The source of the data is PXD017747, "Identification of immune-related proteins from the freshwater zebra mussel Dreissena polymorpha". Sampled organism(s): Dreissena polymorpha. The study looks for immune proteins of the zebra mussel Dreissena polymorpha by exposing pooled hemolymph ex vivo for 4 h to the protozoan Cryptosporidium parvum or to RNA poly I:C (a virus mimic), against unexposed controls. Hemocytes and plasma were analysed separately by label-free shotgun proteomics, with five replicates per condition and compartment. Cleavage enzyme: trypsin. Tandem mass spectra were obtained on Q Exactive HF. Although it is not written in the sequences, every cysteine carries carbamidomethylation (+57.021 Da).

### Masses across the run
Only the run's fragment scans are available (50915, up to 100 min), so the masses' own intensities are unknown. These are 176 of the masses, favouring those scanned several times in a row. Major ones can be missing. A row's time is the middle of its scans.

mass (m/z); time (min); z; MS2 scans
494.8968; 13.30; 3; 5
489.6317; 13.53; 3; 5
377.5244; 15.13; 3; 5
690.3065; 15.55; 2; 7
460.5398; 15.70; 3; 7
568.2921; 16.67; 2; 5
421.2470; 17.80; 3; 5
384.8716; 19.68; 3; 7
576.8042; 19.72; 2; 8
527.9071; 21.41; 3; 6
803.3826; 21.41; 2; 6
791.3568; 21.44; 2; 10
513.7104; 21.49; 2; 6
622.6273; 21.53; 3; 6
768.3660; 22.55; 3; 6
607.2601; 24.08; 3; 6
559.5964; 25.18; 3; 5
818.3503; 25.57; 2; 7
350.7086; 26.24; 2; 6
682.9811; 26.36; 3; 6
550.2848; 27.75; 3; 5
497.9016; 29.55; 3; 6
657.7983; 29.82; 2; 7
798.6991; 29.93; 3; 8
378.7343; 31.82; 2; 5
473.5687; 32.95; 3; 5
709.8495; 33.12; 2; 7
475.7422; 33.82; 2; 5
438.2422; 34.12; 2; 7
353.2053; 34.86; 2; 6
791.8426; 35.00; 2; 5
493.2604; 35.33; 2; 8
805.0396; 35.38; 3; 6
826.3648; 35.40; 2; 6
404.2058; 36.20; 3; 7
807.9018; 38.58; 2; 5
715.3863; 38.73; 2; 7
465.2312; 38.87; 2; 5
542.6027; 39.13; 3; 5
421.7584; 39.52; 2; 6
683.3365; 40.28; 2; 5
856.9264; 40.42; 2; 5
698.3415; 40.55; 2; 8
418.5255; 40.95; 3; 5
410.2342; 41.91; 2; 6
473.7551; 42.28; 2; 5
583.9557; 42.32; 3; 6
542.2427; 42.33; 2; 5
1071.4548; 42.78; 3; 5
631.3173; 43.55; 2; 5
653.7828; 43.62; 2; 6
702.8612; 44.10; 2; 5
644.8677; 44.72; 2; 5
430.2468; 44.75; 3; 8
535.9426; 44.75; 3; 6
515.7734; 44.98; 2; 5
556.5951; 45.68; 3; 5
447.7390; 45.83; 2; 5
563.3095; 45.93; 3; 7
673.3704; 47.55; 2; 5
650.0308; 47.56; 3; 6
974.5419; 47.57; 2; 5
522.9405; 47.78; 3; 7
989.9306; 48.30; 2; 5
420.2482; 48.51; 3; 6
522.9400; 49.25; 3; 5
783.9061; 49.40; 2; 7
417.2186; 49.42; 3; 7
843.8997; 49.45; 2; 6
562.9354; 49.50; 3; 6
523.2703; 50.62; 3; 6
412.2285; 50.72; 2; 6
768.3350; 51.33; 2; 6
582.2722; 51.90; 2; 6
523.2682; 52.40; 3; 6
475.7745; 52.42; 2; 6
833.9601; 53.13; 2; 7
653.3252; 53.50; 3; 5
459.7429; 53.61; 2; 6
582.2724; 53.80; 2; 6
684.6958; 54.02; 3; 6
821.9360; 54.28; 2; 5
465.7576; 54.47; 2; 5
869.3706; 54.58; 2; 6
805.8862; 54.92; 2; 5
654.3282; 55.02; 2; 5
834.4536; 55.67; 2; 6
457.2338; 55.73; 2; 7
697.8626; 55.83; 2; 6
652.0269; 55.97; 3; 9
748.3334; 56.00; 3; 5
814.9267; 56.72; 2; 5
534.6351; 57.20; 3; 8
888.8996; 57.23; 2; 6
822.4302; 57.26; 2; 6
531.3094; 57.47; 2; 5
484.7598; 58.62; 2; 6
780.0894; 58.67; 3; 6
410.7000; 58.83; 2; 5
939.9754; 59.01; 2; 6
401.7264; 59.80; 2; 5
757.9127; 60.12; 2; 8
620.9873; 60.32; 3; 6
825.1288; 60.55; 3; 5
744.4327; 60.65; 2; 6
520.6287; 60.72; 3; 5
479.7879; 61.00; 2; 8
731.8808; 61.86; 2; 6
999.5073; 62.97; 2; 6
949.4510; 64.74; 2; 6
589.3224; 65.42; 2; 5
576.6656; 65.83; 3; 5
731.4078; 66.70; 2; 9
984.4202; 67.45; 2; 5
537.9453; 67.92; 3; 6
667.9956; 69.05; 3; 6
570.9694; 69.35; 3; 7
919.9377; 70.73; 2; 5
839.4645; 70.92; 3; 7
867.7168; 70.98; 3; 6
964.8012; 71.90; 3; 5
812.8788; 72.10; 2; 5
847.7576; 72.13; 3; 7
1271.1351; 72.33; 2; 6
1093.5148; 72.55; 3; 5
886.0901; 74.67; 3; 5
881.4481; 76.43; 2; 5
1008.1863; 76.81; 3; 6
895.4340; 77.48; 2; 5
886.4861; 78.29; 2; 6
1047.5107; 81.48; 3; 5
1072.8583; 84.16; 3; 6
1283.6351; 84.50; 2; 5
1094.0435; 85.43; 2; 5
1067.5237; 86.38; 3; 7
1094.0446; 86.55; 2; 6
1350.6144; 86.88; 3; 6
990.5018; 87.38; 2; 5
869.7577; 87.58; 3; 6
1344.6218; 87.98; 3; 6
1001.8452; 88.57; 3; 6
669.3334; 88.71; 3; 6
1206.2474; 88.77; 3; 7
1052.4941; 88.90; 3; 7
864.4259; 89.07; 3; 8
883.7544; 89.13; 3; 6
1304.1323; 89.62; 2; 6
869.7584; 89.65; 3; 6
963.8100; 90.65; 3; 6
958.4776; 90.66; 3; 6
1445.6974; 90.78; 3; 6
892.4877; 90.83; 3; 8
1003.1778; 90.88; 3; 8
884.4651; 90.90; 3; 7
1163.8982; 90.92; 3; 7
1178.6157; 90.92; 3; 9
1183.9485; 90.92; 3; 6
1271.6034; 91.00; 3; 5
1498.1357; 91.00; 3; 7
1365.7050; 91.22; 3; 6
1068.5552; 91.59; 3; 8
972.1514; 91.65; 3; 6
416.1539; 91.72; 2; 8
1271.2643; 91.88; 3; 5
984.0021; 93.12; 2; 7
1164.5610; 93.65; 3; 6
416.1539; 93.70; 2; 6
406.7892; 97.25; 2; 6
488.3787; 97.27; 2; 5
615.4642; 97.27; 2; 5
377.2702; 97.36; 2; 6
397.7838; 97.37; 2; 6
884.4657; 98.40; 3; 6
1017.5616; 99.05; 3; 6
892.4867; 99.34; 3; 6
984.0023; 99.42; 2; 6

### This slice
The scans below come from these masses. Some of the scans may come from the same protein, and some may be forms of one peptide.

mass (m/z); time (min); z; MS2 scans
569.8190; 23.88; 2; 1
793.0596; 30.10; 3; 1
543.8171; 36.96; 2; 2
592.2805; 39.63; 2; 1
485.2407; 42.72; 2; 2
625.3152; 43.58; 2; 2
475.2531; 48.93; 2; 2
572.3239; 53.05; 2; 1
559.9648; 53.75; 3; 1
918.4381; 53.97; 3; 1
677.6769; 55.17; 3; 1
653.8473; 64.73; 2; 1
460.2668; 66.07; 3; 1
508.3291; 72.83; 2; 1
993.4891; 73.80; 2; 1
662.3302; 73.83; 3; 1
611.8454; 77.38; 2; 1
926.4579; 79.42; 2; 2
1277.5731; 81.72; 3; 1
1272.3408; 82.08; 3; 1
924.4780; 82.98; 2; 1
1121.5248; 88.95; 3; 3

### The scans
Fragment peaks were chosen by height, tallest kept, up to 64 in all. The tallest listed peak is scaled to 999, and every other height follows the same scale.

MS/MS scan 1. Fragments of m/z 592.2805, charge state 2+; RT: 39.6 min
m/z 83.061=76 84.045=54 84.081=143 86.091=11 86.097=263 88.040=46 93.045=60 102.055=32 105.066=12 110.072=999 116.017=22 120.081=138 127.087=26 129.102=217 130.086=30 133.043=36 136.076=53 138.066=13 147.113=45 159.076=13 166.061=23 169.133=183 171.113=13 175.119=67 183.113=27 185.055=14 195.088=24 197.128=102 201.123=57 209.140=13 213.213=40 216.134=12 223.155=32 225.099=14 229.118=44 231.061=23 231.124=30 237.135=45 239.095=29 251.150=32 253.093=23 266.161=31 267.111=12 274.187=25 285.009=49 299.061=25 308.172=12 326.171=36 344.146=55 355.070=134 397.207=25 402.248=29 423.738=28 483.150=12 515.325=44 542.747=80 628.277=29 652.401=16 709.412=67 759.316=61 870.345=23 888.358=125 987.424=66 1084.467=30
Identified fragments: y1+ 147.113 | y3+ 397.207 | y5+ 628.277 | y6+ 759.316 | y7+ 888.358 | y8+ 987.424 | y9++ 542.747 | b2+ 197.128 | y1-H2O+ 129.102 | y1-NH3+ 130.086 | y7-H2O+ 870.345 | a2+ 169.133 | int. PVE 326.171 | imm(E-H2O) 84.045 | imm(K-NH3) 84.081 | imm(E) 102.055 | imm(C(cam)) 133.043 | imm(Y) 136.076
Interpretation: VPVEMCASYK
Est. probability: 99%

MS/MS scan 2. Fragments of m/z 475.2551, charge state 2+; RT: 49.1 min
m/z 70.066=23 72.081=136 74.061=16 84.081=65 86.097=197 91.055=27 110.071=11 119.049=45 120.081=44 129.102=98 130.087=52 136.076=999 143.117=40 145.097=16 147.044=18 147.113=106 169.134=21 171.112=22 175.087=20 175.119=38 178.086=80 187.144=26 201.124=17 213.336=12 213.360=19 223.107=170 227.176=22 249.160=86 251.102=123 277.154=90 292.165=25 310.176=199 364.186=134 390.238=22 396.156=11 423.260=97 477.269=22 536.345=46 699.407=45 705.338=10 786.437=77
Identified fragments: y1+ 147.113 | y2+ 310.176 | y3+ 423.260 | y4+ 536.345 | y5+ 699.407 | y6+ 786.437 | b2+ 251.102 | y1-H2O+ 129.102 | y1-NH3+ 130.087 | y2-H2O+ 292.165 | b3-H2O+ 396.156 | a2+ 223.107 | int. II 227.176 | int. YI-CO 249.160 | int. YI 277.154 | int. SYI 364.186 | int. YII 390.238 | int. SYII 477.269 | imm(K-NH3) 84.081 | imm(L/I) 86.097 | imm(Y) 136.076
Interpretation: YSYIIYK
Est. probability: 99%

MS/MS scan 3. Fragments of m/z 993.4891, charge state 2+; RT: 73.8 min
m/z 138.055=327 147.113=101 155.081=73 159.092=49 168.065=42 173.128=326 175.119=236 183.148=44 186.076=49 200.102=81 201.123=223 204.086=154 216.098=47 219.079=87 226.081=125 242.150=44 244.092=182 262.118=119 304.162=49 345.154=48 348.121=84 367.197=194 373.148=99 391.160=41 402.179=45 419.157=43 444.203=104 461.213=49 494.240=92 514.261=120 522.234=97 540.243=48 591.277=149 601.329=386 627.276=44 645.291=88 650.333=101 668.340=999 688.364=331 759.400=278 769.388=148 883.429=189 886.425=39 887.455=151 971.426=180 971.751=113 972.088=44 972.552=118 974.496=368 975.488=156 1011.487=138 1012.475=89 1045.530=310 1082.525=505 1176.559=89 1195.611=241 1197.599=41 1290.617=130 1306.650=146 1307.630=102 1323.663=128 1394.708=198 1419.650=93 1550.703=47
Identified fragments: y1+ 147.113 | y3+ 367.197 | y4+ 514.261 | y6+ 668.340 | y7+ 769.388 | y8+ 883.429 | y9+ 1011.487 | y10+ 1082.525 | y11+ 1195.611 | y12+ 1323.663 | y13+ 1394.708 | b2+ 201.123 | b4+ 444.203 | b5+ 591.277 | b9+ 974.496 | y12-NH3+ 1306.650 | b6-NH3+ 645.291 | b8-NH3+ 886.425 | a2+ 173.128 | int. PG 155.081 | int. AQ 200.102 | int. NT 216.098 | int. EN-H2O 226.081 | int. QL 242.150 | int. EN 244.092 | int. NF 262.118 | int. ENF-H2O 373.148 | int. ENF 391.160 | int. NFAQ 461.213 | int. PGFGY 522.234
Interpretation: TVENFAQLAQNTPGFGYK via the M+1 peak
Est. probability: 98%

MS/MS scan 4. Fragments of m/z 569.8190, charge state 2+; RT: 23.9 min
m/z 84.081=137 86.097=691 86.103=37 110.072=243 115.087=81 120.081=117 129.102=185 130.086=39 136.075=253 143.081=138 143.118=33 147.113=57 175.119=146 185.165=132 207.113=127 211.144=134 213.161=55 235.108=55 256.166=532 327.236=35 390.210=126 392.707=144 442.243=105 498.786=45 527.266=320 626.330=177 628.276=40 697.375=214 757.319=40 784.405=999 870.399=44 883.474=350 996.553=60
Identified fragments: y1+ 175.119 | y4+ 390.210 | y5+ 527.266 | y6+ 626.330 | y7+ 697.375 | y8+ 784.405 | y8++ 392.707 | y9+ 883.474 | y9++ 442.243 | y10+ 996.553 | y10++ 498.786 | b2+ 143.081 | b3+ 256.166 | a2+ 115.087 | int. LV-CO 185.165 | int. LV 213.161 | imm(L/I) 86.097 | imm(H) 110.072
Interpretation: AALVSAVHSGAR
Est. probability: 99%

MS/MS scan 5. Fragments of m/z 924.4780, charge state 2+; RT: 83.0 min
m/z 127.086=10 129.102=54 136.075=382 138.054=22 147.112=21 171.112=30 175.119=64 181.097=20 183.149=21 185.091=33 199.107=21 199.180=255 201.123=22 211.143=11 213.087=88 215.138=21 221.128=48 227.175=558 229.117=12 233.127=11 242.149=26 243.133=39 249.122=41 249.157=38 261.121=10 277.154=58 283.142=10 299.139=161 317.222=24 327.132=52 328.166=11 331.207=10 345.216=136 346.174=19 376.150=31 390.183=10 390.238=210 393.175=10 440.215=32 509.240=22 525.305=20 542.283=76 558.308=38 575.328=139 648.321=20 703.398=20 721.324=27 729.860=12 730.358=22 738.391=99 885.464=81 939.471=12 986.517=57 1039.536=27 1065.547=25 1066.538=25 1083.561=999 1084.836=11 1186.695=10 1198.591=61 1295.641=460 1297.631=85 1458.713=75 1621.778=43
Identified fragments: y1+ 175.119 | y3+ 331.207 | y5+ 575.328 | y6+ 738.391 | y7+ 885.464 | y8+ 986.517 | y9+ 1083.561 | y9++ 542.283 | y10+ 1198.591 | y11+ 1295.641 | y11++ 648.321 | y12+ 1458.713 | y12++ 729.860 | y13+ 1621.778 | b2+ 227.175 | b3+ 390.238 | y5-NH3+ 558.308 | y9-H2O+ 1065.547 | y9-NH3+ 1066.538 | a2+ 199.180 | int. PT-CO 171.112 | int. PT-H2O 181.097 | int. PD-CO 185.091 | int. PT 199.107 | int. PD 213.087 | int. TF-CO 221.128 | int. YP-CO 233.127 | int. TF 249.122 | int. LY-CO 249.157 | int. YP 261.121 | int. LY 277.154 | int. YY-CO 299.139 | int. YY 327.132 | int. PTF-H2O 328.166 | int. PTF 346.174 | int. YPD 376.150 | int. LYY 440.215 | int. PTFY 509.240 | imm(Y) 136.075
Interpretation: ILYYPDPTFYPFGVR
Est. probability: 90%

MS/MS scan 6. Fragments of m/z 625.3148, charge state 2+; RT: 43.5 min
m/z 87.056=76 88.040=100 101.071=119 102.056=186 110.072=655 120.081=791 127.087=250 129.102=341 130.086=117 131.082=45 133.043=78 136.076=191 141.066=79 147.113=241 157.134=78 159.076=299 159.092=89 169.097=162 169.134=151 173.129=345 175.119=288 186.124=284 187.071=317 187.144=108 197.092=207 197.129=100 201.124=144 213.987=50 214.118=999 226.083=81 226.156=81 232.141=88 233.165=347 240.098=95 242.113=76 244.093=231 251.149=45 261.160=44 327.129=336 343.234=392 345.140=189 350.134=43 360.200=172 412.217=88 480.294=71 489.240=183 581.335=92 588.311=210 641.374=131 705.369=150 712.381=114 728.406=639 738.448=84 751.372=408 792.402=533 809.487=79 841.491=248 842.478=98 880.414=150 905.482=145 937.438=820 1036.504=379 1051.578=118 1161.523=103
Identified fragments: y1+ 175.119 | y2+ 232.141 | y3+ 360.200 | y4+ 489.240 | y5+ 588.311 | y6+ 751.372 | y7+ 880.414 | y8+ 937.438 | y9+ 1036.504 | b2+ 214.118 | b2-NH3+ 197.092 | a2+ 186.124 | int. GEY 350.134 | imm(N) 87.056 | imm(Q) 101.071 | imm(E) 102.056 | imm(Y) 136.076
Interpretation: VNVGEYVEQGR
Est. probability: 99%
Probable second peptide in the scan: DAGTISGM[Oxidation]NVLR (2+, m/z 625.32): b2+ 187.071 | b3+ 244.093 | b4+ 345.140 | y6+ 705.369 | y7+ 792.402 | y8+ 905.482

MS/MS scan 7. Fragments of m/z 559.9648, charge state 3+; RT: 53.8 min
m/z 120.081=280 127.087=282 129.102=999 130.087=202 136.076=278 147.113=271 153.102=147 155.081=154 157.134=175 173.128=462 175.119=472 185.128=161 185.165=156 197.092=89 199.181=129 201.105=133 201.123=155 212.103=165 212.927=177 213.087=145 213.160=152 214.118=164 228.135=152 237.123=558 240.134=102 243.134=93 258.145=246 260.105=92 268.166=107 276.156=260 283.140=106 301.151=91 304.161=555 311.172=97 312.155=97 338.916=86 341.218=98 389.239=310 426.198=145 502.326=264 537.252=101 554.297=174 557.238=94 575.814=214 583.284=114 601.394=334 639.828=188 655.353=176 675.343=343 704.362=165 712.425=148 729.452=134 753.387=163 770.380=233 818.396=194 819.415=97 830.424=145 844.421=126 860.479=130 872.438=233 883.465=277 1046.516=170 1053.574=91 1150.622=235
Identified fragments: y1+ 175.119 | y2+ 304.161 | y5+ 655.353 | y6+ 770.380 | y7+ 883.465 | y9+ 1053.574 | y10+ 1150.622 | y10++ 575.814 | b2+ 214.118 | b3+ 301.151 | b2-NH3+ 197.092 | b3-H2O+ 283.140 | int. PGI 268.166
Interpretation: VNSINPGIIDTHLER
Est. probability: 90%

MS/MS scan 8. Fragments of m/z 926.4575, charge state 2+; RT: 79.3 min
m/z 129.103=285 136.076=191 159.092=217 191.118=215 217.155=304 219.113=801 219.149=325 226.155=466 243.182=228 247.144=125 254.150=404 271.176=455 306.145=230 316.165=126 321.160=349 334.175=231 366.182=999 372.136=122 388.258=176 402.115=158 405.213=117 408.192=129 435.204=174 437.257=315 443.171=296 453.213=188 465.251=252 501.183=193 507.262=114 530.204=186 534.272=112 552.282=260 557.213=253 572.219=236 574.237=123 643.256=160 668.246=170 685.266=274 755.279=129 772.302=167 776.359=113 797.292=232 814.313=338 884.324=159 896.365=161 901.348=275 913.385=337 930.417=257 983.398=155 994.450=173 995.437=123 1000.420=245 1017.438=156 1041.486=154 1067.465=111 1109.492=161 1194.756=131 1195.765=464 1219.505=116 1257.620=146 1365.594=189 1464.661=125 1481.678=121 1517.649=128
Identified fragments: no ion series assigned
Interpretation: no peptide assigned

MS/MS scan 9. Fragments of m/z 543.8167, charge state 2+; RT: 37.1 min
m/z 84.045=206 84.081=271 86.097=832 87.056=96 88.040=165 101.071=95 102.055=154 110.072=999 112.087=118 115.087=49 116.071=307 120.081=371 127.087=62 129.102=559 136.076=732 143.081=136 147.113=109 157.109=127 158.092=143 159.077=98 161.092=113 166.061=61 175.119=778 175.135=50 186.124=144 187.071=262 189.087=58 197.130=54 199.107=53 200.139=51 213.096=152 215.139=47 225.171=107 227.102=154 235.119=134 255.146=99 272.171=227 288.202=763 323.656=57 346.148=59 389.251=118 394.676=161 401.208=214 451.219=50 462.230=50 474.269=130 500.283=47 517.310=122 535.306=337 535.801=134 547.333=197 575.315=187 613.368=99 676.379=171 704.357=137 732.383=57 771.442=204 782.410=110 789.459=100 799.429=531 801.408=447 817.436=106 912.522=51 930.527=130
Identified fragments: y1+ 175.119 | y2+ 288.202 | y4+ 474.269 | b2+ 200.139 | b4+ 500.283 | b5+ 613.368 | b7+ 799.429 | b8+ 912.522 | y1-H2O+ 157.109 | y1-NH3+ 158.092 | b7-NH3+ 782.410 | parent-NH3++ 535.306 | imm(E-H2O) 84.045 | imm(K-NH3) 84.081 | imm(L/I) 86.097 | imm(E) 102.055 | imm(R-NH3) 112.087
Interpretation: AKK[Carbamyl]EIGELR
Est. probability: 80%

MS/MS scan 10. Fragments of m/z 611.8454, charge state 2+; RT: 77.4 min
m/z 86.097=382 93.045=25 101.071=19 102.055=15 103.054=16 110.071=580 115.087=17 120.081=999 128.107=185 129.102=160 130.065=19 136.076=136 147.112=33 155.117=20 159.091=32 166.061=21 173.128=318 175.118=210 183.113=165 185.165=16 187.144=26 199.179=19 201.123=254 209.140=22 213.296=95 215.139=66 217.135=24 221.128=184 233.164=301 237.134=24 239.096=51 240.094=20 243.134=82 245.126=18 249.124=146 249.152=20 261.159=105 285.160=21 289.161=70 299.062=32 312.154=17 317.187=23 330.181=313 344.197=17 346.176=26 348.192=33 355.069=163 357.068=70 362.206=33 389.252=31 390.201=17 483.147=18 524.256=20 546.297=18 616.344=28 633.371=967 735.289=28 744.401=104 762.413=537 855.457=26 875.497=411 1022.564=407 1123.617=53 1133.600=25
Identified fragments: y1+ 175.118 | y3+ 389.252 | y5+ 633.371 | y5++ 317.187 | y6+ 762.413 | y7+ 875.497 | y8+ 1022.564 | y9+ 1123.617 | b2+ 201.123 | b3+ 348.192 | y5-NH3+ 616.344 | y6-H2O+ 744.401 | b2-H2O+ 183.113 | b3-H2O+ 330.181 | a2+ 173.128 | int. TL-CO 187.144 | int. TL 215.139 | int. PF-CO 217.135 | int. TF-CO 221.128 | int. FI-CO 233.164 | int. IE 243.134 | int. PF 245.126 | int. TF 249.124 | int. FI 261.159 | int. TFI-H2O 344.197 | int. PFT 346.176 | int. TFI 362.206 | int. FIE 390.201 | imm(L/I) 86.097 | imm(E) 102.055 | imm(F) 120.081
Interpretation: VTFIEPFTLR
Est. probability: 99%

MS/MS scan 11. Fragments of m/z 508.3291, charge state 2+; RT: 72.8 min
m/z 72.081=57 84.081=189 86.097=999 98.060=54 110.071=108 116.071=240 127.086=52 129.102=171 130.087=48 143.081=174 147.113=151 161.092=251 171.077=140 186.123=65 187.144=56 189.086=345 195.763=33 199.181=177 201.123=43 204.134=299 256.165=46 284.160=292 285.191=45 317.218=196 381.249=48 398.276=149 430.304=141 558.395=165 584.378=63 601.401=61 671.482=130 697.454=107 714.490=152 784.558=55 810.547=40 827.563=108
Identified fragments: y1+ 147.113 | y2+ 204.134 | y3+ 317.218 | y4+ 430.304 | y5+ 601.401 | y6+ 714.490 | y7+ 827.563 | b2+ 189.086 | y1-H2O+ 129.102 | y1-NH3+ 130.087 | y2-H2O+ 186.123 | y5-NH3+ 584.378 | y6-NH3+ 697.454 | y7-NH3+ 810.547 | b2-H2O+ 171.077 | b3-H2O+ 284.160 | a2+ 161.092 | int. IK[Carbamyl] 285.191 | int. LIK[Carbamyl] 398.276 | imm(K-NH3) 84.081 | imm(L/I) 86.097
Interpretation: STLIK[Carbamyl]LLGK
Est. probability: 90%

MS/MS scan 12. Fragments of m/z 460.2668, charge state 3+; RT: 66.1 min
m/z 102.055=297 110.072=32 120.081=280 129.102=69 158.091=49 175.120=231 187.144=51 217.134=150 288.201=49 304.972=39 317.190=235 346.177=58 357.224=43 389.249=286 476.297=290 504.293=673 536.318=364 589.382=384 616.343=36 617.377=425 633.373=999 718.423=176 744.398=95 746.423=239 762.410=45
Against scan 10, this peptide measures about 156.10 Da heavier. Shared peaks include scan 10's y1+, y3+, y5+, y5++ and y6+. Shifted by that mass: that scan's b2+ to 357.224 (b3+ here), b3+ to 504.293 (b4+ here).
Identified fragments: y1+ 175.120 | y2+ 288.201 | y3+ 389.249 | y4+ 536.318 | y5+ 633.373 | y5++ 317.190 | y6+ 762.410 | b3+ 357.224 | b4+ 504.293 | b5+ 617.377 | b6+ 746.423 | y1-NH3+ 158.091 | y5-NH3+ 616.343 | y6-H2O+ 744.398 | b2-NH3++ 120.081 | a4+ 476.297 | a5+ 589.382 | a6+ 718.423 | int. PFT 346.177 | imm(E) 102.055
Interpretation: RVTFIEPFTLR
Est. probability: 99%

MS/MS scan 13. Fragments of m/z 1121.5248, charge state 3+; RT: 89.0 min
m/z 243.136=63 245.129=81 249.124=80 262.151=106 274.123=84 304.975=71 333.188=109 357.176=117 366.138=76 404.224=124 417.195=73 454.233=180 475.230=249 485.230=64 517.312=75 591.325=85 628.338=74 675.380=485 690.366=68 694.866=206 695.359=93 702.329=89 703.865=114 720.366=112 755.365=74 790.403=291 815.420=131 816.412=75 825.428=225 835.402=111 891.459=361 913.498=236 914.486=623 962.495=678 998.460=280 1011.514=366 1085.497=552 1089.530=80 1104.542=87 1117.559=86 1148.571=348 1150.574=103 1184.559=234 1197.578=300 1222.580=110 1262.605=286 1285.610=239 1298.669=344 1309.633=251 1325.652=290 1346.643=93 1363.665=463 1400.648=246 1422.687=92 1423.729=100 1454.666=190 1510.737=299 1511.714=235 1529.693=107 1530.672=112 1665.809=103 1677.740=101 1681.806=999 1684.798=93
Identified fragments: y2+ 262.151 | y3+ 333.188 | y4+ 404.224 | y5+ 517.312 | y7+ 675.380 | y8+ 790.403 | y9+ 891.459 | y10+ 962.495 | y11+ 1148.571 | y12+ 1262.605 | y13+ 1363.665 | y14+ 1510.737 | y26++ 1530.672 | y2-NH3+ 245.129 | y13-NH3+ 1346.643 | b11-NH3+ 1184.559 | int. NIE 357.176 | int. PNIE 454.233
Interpretation: TVTPNIEFQGNDYWWFTNWATDGTLAASR via the M+1 peak
Est. probability: 85%

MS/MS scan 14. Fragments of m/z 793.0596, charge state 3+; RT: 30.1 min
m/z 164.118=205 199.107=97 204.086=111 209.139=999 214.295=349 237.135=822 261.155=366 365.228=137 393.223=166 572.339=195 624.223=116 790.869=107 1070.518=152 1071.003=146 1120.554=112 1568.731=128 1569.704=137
Identified fragments: y2+ 261.155 | y5+ 572.339 | y19++ 1070.518 | b2+ 237.135 | b4+ 393.223 | a2+ 209.139 | a4+ 365.228 | int. PT 199.107
Interpretation: HVGVVGQCERPAQCPEPTINK via the M+1 peak
Est. probability: 60%

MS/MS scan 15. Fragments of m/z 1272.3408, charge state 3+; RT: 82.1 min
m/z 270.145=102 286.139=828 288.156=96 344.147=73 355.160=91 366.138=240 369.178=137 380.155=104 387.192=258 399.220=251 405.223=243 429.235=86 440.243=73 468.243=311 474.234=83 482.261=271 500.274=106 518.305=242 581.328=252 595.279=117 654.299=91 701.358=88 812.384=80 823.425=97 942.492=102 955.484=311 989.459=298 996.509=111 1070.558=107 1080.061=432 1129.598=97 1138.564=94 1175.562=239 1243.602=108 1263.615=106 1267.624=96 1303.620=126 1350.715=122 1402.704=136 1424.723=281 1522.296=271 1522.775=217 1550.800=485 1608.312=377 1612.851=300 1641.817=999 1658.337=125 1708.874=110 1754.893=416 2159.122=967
Identified fragments: y3+ 387.192 | y4+ 474.234 | y6+ 701.358 | y9+ 989.459 | y11+ 1175.562 | y12+ 1303.620 | y15+ 1641.817 | y16+ 1754.893 | y20+ 2159.122 | y20++ 1080.061 | y21++ 1129.598 | y25++ 1350.715 | y28++ 1522.296 | y29++ 1550.800 | y30++ 1608.312 | b3+ 286.139 | b4+ 399.220 | b5+ 500.274 | b5-H2O+ 482.261 | b6-H2O+ 581.328 | int. VDGP 369.178 | int. VPAH 405.223 | int. LTVD 429.235 | int. PAHVL 518.305
Interpretation: DGILTVDGPVFSNQLVPAHVLPIQQSVSNSVQSPDR via the M+1 peak
Est. probability: 90%

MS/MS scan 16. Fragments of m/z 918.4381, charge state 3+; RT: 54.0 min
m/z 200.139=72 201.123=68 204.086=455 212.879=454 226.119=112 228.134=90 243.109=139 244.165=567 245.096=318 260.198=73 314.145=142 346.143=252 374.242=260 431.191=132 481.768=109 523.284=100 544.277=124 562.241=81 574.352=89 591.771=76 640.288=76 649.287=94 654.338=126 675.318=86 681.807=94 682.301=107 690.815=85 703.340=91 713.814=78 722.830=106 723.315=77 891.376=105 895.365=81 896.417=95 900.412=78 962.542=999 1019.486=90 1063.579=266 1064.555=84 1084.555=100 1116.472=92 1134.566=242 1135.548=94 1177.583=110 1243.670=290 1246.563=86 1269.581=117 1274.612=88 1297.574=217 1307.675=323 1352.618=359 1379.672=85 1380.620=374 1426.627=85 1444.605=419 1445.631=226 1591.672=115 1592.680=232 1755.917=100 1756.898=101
Identified fragments: no ion series assigned
Interpretation: no reliable match

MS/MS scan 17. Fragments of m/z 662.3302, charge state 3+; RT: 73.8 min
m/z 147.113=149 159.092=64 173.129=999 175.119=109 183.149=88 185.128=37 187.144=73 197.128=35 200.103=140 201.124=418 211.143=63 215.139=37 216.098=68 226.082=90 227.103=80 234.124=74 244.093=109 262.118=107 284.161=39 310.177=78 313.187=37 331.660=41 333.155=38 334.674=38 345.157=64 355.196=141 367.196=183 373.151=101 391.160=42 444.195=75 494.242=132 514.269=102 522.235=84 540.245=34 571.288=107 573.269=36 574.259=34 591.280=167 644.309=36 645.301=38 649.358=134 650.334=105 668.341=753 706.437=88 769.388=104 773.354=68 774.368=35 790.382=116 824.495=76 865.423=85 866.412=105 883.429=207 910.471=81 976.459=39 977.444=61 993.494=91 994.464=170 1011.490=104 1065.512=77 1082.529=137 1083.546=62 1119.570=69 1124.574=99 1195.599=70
Identified fragments: y1+ 147.113 | y2+ 310.177 | y3+ 367.196 | y4+ 514.269 | y5+ 571.288 | y6+ 668.341 | y6++ 334.674 | y7+ 769.388 | y8+ 883.429 | y9+ 1011.490 | y10+ 1082.529 | b2+ 201.124 | b5+ 591.280 | y8-H2O+ 865.423 | y8-NH3+ 866.412 | y9-NH3+ 994.464 | b5-H2O+ 573.269 | b6-H2O+ 644.309 | b7-NH3+ 773.354 | a2+ 173.129 | int. LA 185.128 | int. AQ 200.103 | int. NT 216.098 | int. EN-H2O 226.082 | int. NF-CO 234.124 | int. EN 244.093 | int. NF 262.118 | int. AQL 313.187 | int. NFA 333.155 | int. ENF-H2O 373.151 | int. ENF 391.160 | int. PGFGY 522.235
Interpretation: TVENFAQLAQNTPGFGYK
Est. probability: 99%

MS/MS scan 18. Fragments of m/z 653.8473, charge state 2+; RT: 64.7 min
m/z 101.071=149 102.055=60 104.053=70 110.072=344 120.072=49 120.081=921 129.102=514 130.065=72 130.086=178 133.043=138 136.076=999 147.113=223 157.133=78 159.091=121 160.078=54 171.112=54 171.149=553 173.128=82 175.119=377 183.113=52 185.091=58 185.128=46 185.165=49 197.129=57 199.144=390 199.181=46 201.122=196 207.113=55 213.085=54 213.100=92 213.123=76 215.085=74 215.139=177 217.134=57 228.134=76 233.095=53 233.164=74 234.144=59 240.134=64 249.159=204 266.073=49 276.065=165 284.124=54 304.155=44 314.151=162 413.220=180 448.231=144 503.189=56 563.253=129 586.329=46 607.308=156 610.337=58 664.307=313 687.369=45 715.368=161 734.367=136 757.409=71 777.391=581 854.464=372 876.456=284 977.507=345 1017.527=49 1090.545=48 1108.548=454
Identified fragments: y1+ 175.119 | y3+ 448.231 | y5+ 664.307 | y6+ 777.391 | y7+ 876.456 | y8+ 977.507 | y9+ 1108.548 | b2+ 199.144 | y9-H2O+ 1090.545 | b4-H2O+ 413.220 | a2+ 171.149 | imm(M) 104.053 | imm(C(cam)) 133.043
Interpretation: VVMTVLTDCIR
Est. probability: 99%
Probable second peptide in the scan: CDLNPADGTYPFGALGHR (3+, m/z 654.30): b2+ 276.065 | b4+ 503.189 | y6+ 610.337 | y7+ 757.409 | y8+ 854.464 | y9+ 1017.527

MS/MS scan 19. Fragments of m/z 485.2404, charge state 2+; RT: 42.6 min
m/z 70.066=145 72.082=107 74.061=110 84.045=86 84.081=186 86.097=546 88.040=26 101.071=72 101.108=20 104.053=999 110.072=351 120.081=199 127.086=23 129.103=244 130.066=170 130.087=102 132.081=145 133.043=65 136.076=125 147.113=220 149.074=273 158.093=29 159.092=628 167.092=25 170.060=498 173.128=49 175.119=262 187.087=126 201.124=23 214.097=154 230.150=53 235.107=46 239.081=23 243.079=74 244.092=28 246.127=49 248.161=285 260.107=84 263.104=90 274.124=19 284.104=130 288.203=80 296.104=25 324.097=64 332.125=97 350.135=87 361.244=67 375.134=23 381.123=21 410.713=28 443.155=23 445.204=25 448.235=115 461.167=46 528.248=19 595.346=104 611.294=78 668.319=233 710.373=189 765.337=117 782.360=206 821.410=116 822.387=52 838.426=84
Identified fragments: y1+ 147.113 | y2+ 248.161 | y3+ 361.244 | y5+ 595.346 | y6+ 710.373 | y7+ 838.426 | b2+ 260.107 | b3+ 375.134 | y1-H2O+ 129.103 | y1-NH3+ 130.087 | y2-H2O+ 230.150 | y7-NH3+ 821.410 | y7-H2O++ 410.713 | b2-NH3+ 243.079 | int. DFS-H2O 332.125 | int. DFS 350.135 | imm(T) 74.061 | imm(Q-NH3) 84.045 | imm(K-NH3) 84.081 | imm(L/I) 86.097 | imm(D) 88.040 | imm(Q) 101.071 | imm(K) 101.108 | imm(M) 104.053 | imm(F) 120.081
Interpretation: MQDFSITK
Est. probability: 99%

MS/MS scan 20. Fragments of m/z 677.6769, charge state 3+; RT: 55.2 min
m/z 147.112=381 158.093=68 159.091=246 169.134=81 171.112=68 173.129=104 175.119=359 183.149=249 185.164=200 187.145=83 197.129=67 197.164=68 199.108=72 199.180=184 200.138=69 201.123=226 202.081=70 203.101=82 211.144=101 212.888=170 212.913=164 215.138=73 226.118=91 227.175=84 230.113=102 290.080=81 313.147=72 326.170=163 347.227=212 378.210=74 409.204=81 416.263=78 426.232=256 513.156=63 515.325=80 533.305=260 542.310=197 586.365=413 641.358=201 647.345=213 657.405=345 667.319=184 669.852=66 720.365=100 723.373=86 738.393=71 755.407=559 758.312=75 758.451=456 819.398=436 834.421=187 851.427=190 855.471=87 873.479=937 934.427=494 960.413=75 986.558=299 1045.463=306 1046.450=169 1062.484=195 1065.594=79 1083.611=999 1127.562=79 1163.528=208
Identified fragments: y1+ 147.112 | y3+ 347.227 | y4+ 533.305 | y5+ 647.345 | y7+ 819.398 | y8+ 934.427 | y9+ 1062.484 | y10+ 1163.528 | y15++ 851.427 | b2+ 202.081 | b6+ 641.358 | b7+ 755.407 | b7++ 378.210 | y9-NH3+ 1045.463 | b3-NH3+ 313.147 | b7-NH3+ 738.393 | b8-NH3++ 426.232 | imm(W) 159.091
Interpretation: NSKPTLNITQDGDNWSLK
Est. probability: 99%
Probable second peptide in the scan: ASNPLDTAAVVAAR (2+, m/z 678.37): y1+ 175.119 | y4+ 416.263 | y5+ 515.325 | y6+ 586.365 | y7+ 657.405 | y8+ 758.451 | y9+ 873.479 | y10+ 986.558 | y11+ 1083.611

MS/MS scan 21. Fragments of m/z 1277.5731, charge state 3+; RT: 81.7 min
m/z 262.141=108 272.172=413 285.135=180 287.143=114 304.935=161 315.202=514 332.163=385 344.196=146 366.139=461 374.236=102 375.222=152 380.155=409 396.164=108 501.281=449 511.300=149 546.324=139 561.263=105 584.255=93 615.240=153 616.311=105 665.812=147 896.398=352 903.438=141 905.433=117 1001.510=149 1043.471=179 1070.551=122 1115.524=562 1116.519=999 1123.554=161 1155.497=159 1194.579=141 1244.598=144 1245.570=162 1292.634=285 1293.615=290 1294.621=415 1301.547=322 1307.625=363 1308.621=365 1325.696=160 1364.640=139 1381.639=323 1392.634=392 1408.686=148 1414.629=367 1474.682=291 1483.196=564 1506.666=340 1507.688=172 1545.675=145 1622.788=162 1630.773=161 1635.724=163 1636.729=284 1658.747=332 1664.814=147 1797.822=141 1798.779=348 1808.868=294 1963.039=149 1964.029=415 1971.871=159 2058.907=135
Identified fragments: no ion series assigned
Interpretation: no reliable match

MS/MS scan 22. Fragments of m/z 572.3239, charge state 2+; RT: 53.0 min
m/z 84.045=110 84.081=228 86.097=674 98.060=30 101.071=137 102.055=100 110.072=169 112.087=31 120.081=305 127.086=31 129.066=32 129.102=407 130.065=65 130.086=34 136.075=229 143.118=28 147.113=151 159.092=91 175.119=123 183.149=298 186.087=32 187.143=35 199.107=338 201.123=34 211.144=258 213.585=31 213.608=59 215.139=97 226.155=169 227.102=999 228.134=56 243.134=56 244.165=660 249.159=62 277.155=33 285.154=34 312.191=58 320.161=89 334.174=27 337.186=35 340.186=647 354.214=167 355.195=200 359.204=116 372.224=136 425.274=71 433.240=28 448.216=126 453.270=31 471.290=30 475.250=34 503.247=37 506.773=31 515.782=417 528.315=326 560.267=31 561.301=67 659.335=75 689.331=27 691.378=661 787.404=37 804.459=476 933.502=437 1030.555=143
Identified fragments: y1+ 147.113 | y2+ 244.165 | y3+ 372.224 | y4+ 471.290 | y5+ 528.315 | y6+ 691.378 | y7+ 804.459 | y8+ 933.502 | y9+ 1030.555 | y9++ 515.782 | b2+ 211.144 | b3+ 340.186 | b4+ 453.270 | y1-H2O+ 129.102 | y1-NH3+ 130.086 | y2-H2O+ 226.155 | y3-H2O+ 354.214 | y3-NH3+ 355.195 | y9-H2O++ 506.773 | a2+ 183.149 | a3+ 312.191 | a4+ 425.274 | int. PE-CO 199.107 | int. EI-CO 215.139 | int. PE 227.102 | int. VQ 228.134 | int. EI 243.134 | int. IY-CO 249.159 | int. IY 277.155 | int. GVQ 285.154 | int. YGV 320.161 | int. IYG 334.174 | int. YGVQ 448.216 | int. PEIY 503.247 | int. PEIYG 560.267 | int. PEIYGV 659.335 | imm(E-H2O) 84.045 | imm(K-NH3) 84.081 | imm(L/I) 86.097 | imm(Q) 101.071 | imm(E) 102.055 | imm(Y) 136.075
Interpretation: LPEIYGVQPK
Est. probability: 99%

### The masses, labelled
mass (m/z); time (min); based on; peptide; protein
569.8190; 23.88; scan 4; AALVSAVHSGAR; Uncharacterized protein (A0A9D4DGX4)
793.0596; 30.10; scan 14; HVGVVGQCERPAQCPEPTINK via the M+1 peak (uncertain); Sema domain-containing protein (A0A9D4S779), if the peptide is right
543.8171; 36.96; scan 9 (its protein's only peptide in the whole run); AKK[Carbamyl]EIGELR (uncertain); Tetratricopeptide SHNi-TPR domain-containing protein (A0A9D3Y3S3), if the peptide is right (rests on one peptide)
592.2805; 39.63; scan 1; VPVEMCASYK; Sema domain-containing protein (A0A9D4S779)
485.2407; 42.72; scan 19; MQDFSITK; Vitellinogen open beta-sheet domain-containing protein (A0A9D4HE49)
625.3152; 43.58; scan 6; VNVGEYVEQGR; Uncharacterized protein (A0A9D4DGX4)
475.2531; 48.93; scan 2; YSYIIYK; ADF-H domain-containing protein (A0A9D4R2Y1)
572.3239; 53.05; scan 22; LPEIYGVQPK; Sema domain-containing protein (A0A9D4S779)
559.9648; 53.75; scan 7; VNSINPGIIDTHLER; Uncharacterized protein (A0A9D4FAA5)
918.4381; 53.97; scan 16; no label; -
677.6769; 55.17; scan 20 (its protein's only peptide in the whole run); NSKPTLNITQDGDNWSLK; Uncharacterized protein (A0A9D4MH89) (rests on one peptide)
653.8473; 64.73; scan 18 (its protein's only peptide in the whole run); VVMTVLTDCIR; Uncharacterized protein (A0A9D4NA31) (rests on one peptide)
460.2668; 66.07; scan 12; RVTFIEPFTLR; Sema domain-containing protein (A0A9D4S779)
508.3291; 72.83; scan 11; STLIK[Carbamyl]LLGK; C-type lectin domain-containing protein (A0A9D4CWV8)
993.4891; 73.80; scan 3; TVENFAQLAQNTPGFGYK via the M+1 peak; Peptidyl-prolyl cis-trans isomerase (A0A9D4E601)
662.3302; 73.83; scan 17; TVENFAQLAQNTPGFGYK; Peptidyl-prolyl cis-trans isomerase (A0A9D4E601)
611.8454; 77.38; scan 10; VTFIEPFTLR; Sema domain-containing protein (A0A9D4S779)
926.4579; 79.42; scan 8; no label; -
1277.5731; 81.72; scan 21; no label; -
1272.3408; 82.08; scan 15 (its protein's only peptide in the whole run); DGILTVDGPVFSNQLVPAHVLPIQQSVSNSVQSPDR via the M+1 peak; SHSP domain-containing protein (A0A9D4RWX0) (rests on one peptide)
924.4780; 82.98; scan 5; ILYYPDPTFYPFGVR; Sema domain-containing protein (A0A9D4S779)
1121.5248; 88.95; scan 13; TVTPNIEFQGNDYWWFTNWATDGTLAASR via the M+1 peak; Uncharacterized protein (A0A9D4DGX4)

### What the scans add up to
- Scans 1, 5, 10, 12 and 22: 5 peptides of Sema domain-containing protein (DPMN_017319, A0A9D4S779). These scans cover residues 54-63, 521-541 and 736-750 of its 1489 residues. Scan 14 may belong here too.
- Scans 4, 6 and 13: 3 peptides of Uncharacterized protein (DPMN_183178, A0A9D4DGX4). These scans cover residues 213-241, 358-368 and 402-413 of its 506 residues.